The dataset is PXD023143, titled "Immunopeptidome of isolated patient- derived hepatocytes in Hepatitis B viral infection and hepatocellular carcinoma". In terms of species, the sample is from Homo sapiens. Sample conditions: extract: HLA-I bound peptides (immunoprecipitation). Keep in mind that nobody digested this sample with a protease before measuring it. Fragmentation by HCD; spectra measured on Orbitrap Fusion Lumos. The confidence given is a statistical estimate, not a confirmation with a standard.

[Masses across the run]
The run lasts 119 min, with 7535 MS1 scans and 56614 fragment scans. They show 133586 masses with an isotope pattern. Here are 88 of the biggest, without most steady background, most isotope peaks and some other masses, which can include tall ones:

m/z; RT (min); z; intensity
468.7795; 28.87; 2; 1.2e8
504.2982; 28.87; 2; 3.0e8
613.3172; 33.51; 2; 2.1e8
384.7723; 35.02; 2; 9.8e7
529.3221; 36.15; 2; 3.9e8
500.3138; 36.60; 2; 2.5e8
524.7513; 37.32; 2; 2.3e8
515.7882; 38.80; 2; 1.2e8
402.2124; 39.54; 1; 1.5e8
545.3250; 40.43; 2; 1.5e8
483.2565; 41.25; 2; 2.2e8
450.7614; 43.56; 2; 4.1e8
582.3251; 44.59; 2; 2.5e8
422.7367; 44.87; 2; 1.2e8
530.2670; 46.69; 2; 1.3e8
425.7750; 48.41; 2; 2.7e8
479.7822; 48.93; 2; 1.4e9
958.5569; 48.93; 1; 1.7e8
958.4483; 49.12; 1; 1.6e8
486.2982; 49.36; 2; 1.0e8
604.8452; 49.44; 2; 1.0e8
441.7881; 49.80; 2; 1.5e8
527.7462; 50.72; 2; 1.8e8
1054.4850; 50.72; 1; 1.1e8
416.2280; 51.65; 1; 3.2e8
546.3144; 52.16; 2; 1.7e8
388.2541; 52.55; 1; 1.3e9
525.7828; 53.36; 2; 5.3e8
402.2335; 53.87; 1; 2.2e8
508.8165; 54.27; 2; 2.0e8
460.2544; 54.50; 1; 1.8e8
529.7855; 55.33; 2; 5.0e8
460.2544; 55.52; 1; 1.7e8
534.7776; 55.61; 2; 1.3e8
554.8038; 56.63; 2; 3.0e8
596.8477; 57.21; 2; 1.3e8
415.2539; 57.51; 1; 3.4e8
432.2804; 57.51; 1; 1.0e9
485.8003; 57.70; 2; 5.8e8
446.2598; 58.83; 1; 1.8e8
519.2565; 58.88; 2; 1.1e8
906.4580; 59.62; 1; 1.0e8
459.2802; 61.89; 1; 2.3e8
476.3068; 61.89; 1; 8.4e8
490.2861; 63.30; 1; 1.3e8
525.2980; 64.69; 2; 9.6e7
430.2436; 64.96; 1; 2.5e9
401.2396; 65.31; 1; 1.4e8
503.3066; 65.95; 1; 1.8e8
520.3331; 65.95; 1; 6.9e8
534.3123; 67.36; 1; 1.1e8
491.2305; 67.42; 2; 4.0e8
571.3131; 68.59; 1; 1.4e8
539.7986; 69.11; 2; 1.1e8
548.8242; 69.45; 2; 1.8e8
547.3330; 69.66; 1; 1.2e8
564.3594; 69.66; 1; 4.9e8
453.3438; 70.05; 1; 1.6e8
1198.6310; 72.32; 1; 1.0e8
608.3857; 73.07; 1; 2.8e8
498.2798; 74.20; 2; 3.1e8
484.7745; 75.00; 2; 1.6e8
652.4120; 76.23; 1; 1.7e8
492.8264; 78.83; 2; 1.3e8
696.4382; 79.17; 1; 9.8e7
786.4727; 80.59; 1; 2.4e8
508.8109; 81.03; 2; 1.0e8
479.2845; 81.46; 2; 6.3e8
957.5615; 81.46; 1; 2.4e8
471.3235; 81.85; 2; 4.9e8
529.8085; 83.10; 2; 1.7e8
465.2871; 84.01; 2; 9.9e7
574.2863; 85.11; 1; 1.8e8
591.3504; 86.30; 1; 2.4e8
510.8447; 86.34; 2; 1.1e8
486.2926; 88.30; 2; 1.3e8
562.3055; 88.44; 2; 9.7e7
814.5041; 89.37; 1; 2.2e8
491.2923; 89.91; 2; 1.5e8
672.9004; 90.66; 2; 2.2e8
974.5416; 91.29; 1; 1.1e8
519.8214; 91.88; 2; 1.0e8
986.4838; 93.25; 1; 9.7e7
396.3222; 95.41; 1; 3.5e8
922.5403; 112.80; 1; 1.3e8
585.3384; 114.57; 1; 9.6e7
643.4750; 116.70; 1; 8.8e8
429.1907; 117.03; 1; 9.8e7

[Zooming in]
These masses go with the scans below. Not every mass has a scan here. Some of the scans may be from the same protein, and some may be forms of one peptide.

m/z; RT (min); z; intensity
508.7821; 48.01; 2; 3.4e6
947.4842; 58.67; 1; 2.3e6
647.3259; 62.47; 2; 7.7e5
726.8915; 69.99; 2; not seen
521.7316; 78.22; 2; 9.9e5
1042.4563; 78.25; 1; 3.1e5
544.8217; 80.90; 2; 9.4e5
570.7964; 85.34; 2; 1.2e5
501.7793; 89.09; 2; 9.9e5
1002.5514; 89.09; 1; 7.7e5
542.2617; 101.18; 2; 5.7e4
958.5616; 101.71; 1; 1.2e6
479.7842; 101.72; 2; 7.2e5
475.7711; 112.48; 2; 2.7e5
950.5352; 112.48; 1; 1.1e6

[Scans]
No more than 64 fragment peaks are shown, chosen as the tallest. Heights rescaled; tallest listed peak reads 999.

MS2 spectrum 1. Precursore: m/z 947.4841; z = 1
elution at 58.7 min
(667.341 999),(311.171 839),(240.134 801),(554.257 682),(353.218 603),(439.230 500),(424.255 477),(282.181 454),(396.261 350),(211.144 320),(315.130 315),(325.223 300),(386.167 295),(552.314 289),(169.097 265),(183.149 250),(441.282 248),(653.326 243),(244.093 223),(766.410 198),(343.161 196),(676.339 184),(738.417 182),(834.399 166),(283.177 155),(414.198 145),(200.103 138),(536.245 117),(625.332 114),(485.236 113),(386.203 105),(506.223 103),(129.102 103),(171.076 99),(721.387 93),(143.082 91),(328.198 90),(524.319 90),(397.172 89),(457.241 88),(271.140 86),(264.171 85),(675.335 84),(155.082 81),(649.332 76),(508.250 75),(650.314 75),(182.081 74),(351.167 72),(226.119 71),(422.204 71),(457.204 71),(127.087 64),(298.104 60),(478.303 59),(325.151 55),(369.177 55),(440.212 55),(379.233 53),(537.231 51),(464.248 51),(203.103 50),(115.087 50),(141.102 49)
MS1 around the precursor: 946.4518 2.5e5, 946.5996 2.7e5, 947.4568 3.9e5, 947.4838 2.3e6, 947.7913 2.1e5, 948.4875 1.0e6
Best match: LPAAAQDVY
Assignment confidence: 0.99
Protein: Dolichyl-diphosphooligosaccharide--protein glycosyltransferase subunit 1 (RPN1, P04843)
Peak annotations:
  182.081 y1
  183.149 a2
  211.144 b2
  240.134 PAA internal
  271.140 AAQ internal
  282.181 b3
  311.171 PAAA internal
  315.130 AQD internal
  325.223 a4
  343.161 QDV internal
  353.218 b4
  386.167 AAQD internal
  396.261 a5
  414.198 AQDV internal
  424.255 b5
  439.230 PAAAQ internal
  506.223 y4-H2O
  524.319 a6
  552.314 b6
  554.257 PAAAQD internal
  649.332 b7-H2O
  650.314 b7-NH3
  667.341 b7
  738.417 a8
  766.410 b8
  834.399 y8

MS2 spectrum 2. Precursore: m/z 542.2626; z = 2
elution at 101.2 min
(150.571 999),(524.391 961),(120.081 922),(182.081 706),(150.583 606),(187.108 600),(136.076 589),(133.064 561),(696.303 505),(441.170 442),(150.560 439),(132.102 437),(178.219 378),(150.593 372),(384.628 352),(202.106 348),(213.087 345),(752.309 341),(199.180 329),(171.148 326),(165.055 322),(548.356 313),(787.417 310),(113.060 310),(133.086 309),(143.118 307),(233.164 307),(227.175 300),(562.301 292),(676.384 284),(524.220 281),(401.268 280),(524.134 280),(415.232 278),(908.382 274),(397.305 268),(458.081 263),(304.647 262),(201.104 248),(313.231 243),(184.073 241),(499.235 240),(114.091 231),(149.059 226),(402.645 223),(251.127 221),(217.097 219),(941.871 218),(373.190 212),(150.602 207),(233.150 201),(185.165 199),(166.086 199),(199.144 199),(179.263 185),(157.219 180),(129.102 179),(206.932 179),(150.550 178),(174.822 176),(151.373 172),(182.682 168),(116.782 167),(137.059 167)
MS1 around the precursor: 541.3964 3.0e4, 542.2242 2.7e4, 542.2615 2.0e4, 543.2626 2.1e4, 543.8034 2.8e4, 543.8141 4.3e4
Best match: not identified

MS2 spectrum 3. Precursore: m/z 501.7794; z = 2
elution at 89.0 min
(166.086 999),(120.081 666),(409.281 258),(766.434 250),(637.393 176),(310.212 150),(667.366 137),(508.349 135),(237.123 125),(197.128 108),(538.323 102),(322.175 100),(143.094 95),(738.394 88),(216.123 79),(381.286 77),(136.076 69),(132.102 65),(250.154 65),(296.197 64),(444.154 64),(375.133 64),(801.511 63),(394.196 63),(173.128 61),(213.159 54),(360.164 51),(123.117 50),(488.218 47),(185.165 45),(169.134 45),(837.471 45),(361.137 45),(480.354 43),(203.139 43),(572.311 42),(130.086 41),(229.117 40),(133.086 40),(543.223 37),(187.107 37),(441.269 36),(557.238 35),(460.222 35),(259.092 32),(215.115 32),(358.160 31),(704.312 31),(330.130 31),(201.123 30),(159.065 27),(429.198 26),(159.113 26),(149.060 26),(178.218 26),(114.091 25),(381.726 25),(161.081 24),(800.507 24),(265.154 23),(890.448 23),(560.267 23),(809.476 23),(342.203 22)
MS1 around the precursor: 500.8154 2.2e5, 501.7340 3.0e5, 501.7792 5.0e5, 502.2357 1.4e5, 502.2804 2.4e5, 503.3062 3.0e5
Best match: VPVLVEEAF
Assignment confidence: 0.99
Protein: Protein flightless-1 homolog (FLII, Q13045)
Peak annotations:
  120.081 imm(F)
  166.086 y1
  169.134 a2
  185.165 VL-CO internal
  197.128 b2
  201.123 VE-CO internal
  213.159 VL internal
  229.117 VE internal
  237.123 y2
  259.092 EE internal
  296.197 b3
  310.212 PVL internal
  330.130 EEA internal
  342.203 LVE internal
  358.160 VEE internal
  381.286 a4
  409.281 b4
  429.198 VEEA internal
  441.269 VLVE internal
  480.354 a5
  508.349 b5
  538.323 PVLVE internal
  637.393 b6
  667.366 PVLVEE internal
  766.434 b7
  809.476 a8
  837.471 b8

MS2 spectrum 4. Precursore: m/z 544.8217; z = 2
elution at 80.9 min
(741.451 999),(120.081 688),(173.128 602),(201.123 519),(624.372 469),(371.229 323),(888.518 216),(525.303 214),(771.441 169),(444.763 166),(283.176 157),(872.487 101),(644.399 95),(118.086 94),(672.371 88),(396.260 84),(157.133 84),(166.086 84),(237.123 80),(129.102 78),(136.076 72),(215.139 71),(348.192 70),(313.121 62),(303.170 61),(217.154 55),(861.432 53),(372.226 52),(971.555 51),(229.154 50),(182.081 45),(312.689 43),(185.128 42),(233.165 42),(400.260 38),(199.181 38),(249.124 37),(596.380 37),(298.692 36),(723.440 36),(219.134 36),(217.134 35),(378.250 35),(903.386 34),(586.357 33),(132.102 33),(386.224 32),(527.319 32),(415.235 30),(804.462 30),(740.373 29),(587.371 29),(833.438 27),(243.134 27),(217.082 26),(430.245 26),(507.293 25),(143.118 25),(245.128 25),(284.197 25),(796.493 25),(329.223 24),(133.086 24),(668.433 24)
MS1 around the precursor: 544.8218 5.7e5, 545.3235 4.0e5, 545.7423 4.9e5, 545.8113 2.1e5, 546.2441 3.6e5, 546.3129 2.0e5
Best match: SLFPGKLEVV
Assignment confidence: 0.99
Protein: Protein flightless-1 homolog (FLII, Q13045)
Peak annotations:
  118.086 y1
  120.081 imm(F)
  173.128 a2
  201.123 b2
  215.139 LE-CO internal
  217.134 FP-CO internal
  217.154 y2
  243.134 LE internal
  245.128 FP internal
  283.176 PGK internal
  348.192 b3
  371.229 y7++
  372.226 b7++
  396.260 PGKL internal
  415.235 LFPG internal
  430.245 FPGK internal
  444.763 y8++
  525.303 PGKLE internal
  587.371 y5
  624.372 PGKLEV internal
  644.399 y6
  723.440 y7-H2O
  741.451 y7
  872.487 b8
  888.518 y8
  971.555 b9

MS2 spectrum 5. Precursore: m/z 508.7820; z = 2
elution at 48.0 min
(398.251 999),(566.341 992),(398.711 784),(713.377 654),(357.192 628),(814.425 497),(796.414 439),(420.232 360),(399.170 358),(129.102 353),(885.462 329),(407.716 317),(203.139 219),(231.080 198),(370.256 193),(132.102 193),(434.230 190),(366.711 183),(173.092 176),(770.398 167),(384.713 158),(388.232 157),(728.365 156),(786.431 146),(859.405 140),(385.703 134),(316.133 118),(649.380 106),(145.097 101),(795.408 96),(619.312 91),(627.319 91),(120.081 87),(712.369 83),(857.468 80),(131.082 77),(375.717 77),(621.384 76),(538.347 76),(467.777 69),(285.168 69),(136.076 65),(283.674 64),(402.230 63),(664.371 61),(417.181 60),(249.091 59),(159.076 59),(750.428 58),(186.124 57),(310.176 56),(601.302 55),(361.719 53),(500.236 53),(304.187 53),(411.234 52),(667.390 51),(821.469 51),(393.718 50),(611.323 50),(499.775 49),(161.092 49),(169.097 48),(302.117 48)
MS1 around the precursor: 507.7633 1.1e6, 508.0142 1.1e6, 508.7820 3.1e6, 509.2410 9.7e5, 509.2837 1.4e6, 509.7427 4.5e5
Best match: RQLPAM(ox)TAL
Assignment confidence: 0.99
Protein: Protein flightless-1 homolog (FLII, Q13045)
Peak annotations:
  132.102 y1
  145.097 TA-CO internal
  169.097 PA internal
  173.092 TA internal
  203.139 y2
  231.080 M(ox)T-H2O internal
  249.091 M(ox)T internal
  283.674 b5++
  285.168 b2
  304.187 y3
  316.133 PAM(ox) internal
  357.192 b6++
  370.256 a3
  398.251 b3
  398.711 b7-H2O++
  407.716 b7++
  417.181 PAM(ox)T internal
  434.230 b8-H2O++
  499.775 p-H2O++
  538.347 a5
  566.341 b5
  601.302 y6-H2O
  619.312 y6
  649.380 b6-CH4SO
  713.377 b6
  750.428 b7-CH4SO
  786.431 a7
  796.414 b7-H2O
  814.425 b7
  857.468 a8
  885.462 b8

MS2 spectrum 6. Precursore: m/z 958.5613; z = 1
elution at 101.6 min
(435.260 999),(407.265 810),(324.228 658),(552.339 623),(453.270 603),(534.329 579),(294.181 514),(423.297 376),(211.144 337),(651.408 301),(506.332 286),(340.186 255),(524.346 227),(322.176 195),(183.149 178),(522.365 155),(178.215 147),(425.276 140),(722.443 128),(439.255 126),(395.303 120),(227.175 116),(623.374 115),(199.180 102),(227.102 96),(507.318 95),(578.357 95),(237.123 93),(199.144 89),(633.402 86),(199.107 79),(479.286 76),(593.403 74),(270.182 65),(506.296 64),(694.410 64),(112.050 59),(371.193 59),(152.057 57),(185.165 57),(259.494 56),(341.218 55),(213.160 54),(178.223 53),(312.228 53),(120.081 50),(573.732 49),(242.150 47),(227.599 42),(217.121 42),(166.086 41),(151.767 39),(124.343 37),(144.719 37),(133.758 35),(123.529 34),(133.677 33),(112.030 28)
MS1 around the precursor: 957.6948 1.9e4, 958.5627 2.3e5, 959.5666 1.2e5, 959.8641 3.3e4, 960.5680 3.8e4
Best match: EPLLVVAAF
Assignment confidence: 0.99
Protein: Dolichyl-diphosphooligosaccharide--protein glycosyltransferase subunit 1 (RPN1, P04843)
Peak annotations:
  120.081 imm(F)
  166.086 y1
  199.107 a2
  227.102 b2
  237.123 y2
  242.150 VAA internal
  270.182 VVA internal
  312.228 LVV internal
  324.228 PLL internal
  340.186 b3
  341.218 VVAA internal
  423.297 PLLV internal
  425.276 a4
  435.260 b4-H2O
  453.270 b4
  506.296 y5
  522.365 PLLVV internal
  524.346 a5
  534.329 b5-H2O
  552.339 b5
  593.403 PLLVVA internal
  633.402 b6-H2O
  651.408 b6
  722.443 b7

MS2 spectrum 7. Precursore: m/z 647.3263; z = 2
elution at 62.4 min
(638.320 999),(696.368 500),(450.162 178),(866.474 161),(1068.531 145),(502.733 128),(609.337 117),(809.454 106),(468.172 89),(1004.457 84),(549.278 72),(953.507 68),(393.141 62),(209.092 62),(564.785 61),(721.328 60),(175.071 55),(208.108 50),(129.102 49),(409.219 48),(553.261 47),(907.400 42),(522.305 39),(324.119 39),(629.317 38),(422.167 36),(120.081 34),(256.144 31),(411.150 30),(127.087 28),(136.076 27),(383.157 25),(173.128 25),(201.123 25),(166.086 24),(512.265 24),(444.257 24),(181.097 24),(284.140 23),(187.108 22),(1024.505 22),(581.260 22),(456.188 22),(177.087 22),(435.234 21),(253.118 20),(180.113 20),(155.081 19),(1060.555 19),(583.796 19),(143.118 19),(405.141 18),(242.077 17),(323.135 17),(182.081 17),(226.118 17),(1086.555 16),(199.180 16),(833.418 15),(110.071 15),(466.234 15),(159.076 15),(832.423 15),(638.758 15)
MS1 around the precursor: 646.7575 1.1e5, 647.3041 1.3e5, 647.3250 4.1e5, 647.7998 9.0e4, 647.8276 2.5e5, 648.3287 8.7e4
Best match: QPDSGISSIRSF
Assignment confidence: 0.99
Protein: Dolichyl-diphosphooligosaccharide--protein glycosyltransferase subunit 1 (RPN1, P04843)
Peak annotations:
  120.081 imm(F)
  166.086 y1
  173.128 IS-CO internal
  175.071 SS internal
  201.123 IS internal
  208.108 b2-H2O
  209.092 b2-NH3
  226.118 b2
  253.118 y2
  323.135 b3-H2O
  324.119 b3-NH3
  409.219 y3
  411.150 b4-NH3
  444.257 SSIR internal
  468.172 b5-NH3
  512.265 b10-H2O++
  522.305 y4
  564.785 b11++
  581.260 b6-NH3
  609.337 y5
  638.320 p-H2O++
  696.368 y6
  809.454 y7
  866.474 y8
  953.507 y9
  1024.505 b10-NH3
  1068.531 y10

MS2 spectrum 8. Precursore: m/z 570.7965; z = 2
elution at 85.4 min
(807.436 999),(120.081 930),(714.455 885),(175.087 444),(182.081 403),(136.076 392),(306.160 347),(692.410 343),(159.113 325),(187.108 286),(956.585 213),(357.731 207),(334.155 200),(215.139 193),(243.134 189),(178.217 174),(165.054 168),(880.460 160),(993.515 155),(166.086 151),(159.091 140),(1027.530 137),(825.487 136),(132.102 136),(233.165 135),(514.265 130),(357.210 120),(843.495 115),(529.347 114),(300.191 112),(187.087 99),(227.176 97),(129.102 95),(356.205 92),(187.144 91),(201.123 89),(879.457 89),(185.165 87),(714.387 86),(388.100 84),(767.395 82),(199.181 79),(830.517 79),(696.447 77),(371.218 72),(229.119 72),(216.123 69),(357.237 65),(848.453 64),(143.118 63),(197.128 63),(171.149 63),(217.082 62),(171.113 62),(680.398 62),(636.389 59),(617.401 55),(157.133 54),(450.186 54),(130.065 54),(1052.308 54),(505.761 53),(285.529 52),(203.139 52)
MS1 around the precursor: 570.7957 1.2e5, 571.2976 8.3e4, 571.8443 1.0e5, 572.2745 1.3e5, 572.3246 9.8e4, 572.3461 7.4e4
Best match: FWDYGRIAL
Assignment confidence: 0.99
Protein: Mechanosensitive cation channel TMEM63A (TMEM63A, O94886)
Peak annotations:
  120.081 imm(F)
  132.102 y1
  136.076 imm(Y)
  159.091 imm(W)
  203.139 y2
  306.160 a2
  334.155 b2
  529.347 y5
  692.410 y6
  807.436 y7
  993.515 y8

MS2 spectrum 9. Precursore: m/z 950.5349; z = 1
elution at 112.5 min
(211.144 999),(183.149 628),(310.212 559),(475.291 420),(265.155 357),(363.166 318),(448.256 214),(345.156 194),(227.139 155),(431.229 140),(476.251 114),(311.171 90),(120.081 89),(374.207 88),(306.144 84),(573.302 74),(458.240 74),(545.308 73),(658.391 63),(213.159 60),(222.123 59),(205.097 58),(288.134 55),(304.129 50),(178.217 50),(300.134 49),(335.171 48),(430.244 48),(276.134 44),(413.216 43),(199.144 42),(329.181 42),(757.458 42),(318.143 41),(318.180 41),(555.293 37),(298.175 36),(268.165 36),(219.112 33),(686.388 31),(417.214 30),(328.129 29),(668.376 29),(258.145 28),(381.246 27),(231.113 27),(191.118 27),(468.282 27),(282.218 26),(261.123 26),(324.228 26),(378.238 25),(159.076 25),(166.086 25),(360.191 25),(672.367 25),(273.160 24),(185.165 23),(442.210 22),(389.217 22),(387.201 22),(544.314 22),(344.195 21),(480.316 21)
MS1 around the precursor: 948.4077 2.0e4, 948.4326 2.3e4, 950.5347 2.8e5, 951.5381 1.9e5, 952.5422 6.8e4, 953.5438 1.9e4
Best match: SAFGLPIVF
Assignment confidence: 0.99
Protein: Leptin receptor overlapping transcript-like 1 (LEPROTL1, O95214)
Peak annotations:
  120.081 imm(F)
  159.076 b2
  166.086 y1
  265.155 y2
  268.165 GLP internal
  276.134 AFG internal
  306.144 b3
  310.212 PIV internal
  318.180 FGL internal
  324.228 LPI internal
  335.171 a4
  345.156 b4-H2O
  363.166 b4
  378.238 y3
  381.246 GLPI internal
  389.217 AFGL internal
  448.256 a5
  458.240 b5-H2O
  475.291 y4
  476.251 b5
  545.308 a6
  555.293 b6-H2O
  573.302 b6
  658.391 a7
  668.376 b7-H2O
  686.388 b7

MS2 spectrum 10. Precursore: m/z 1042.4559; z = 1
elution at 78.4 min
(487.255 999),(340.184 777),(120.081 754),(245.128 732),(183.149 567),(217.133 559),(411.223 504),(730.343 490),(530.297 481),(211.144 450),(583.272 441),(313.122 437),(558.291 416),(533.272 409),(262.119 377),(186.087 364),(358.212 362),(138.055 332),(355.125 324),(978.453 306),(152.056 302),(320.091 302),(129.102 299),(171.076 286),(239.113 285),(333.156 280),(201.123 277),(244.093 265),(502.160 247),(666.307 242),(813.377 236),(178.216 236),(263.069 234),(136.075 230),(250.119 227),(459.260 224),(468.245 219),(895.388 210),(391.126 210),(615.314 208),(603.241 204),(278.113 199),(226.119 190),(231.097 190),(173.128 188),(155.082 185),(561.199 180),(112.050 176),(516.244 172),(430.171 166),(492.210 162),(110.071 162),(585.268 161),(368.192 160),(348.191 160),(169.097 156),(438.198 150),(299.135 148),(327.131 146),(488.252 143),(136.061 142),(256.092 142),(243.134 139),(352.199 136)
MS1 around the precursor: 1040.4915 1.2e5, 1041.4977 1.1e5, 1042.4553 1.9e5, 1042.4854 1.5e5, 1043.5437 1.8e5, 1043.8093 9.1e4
Best match: FPIEAGDM(ox)F
Assignment confidence: 0.99
Protein: PDZ and LIM domain protein 5 (PDLIM5, Q96HC4)
Peak annotations:
  120.081 imm(F)
  217.133 a2
  244.093 AGD internal
  245.128 b2
  313.122 y2
  320.091 GDM(ox) internal
  340.184 PIE internal
  358.212 b3
  391.126 AGDM(ox) internal
  411.223 PIEA internal
  459.260 a4
  468.245 PIEAG internal
  487.255 b4
  492.210 y5-CH4SO
  530.297 a5
  558.291 b5
  583.272 PIEAGD internal
  615.314 b6
  730.343 b7
  813.377 b8-CH4SO
  895.388 y8
  978.453 p-CH4SO

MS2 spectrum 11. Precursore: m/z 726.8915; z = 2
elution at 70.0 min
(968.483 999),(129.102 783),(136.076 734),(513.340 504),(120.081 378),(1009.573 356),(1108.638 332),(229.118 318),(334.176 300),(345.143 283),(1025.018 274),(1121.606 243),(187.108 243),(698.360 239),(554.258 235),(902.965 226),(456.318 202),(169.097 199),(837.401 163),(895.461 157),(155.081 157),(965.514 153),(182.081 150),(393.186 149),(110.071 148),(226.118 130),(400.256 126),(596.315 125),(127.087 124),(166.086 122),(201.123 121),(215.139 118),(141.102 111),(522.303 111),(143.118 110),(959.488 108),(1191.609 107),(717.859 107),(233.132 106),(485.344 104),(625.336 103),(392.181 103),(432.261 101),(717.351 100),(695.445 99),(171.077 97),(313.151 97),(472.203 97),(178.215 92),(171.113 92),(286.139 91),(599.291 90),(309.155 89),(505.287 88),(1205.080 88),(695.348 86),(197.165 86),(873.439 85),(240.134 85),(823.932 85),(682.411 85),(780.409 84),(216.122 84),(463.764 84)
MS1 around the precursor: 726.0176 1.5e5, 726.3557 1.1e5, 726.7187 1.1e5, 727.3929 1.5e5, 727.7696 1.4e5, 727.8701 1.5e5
Best match: KTILPAAAQDVYY
Assignment confidence: 0.90
Protein: Dolichyl-diphosphooligosaccharide--protein glycosyltransferase subunit 1 (RPN1, P04843)
Peak annotations:
  136.076 imm(Y)
  182.081 y1
  345.143 y2
  456.318 b4
  505.287 b10++
  695.445 b7
  1009.573 b10
  1108.638 b11

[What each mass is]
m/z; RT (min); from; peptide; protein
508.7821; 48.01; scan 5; RQLPAM(ox)TAL; FLII
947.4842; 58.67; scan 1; LPAAAQDVY; RPN1
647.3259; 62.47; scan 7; QPDSGISSIRSF; RPN1
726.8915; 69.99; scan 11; KTILPAAAQDVYY; RPN1
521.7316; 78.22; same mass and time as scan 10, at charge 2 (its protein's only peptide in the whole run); FPIEAGDM(ox)F; PDLIM5 (rests on one peptide)
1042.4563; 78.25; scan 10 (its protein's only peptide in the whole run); FPIEAGDM(ox)F; PDLIM5 (rests on one peptide)
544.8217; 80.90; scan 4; SLFPGKLEVV; FLII
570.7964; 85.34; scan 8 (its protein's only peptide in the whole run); FWDYGRIAL; TMEM63A (rests on one peptide)
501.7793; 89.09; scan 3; VPVLVEEAF; FLII
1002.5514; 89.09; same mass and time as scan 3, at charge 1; VPVLVEEAF; FLII
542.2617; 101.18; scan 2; unknown; -
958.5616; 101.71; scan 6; EPLLVVAAF; RPN1
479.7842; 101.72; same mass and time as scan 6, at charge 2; EPLLVVAAF; RPN1
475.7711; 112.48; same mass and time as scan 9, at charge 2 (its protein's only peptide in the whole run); SAFGLPIVF; LEPROTL1 (rests on one peptide)
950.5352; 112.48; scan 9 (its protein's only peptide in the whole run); SAFGLPIVF; LEPROTL1 (rests on one peptide)

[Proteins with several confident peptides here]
- Scans 1, 6, 7 and 11: 4 peptides of Dolichyl-diphosphooligosaccharide--protein glycosyltransferase subunit 1 (RPN1, P04843). These scans cover residues 269-293 and 438-446 of its 607 residues.
- Scans 3, 4 and 5: 3 peptides of Protein flightless-1 homolog (FLII, Q13045). These scans cover residues 192-200, 510-518 and 1010-1019 of its 1269 residues.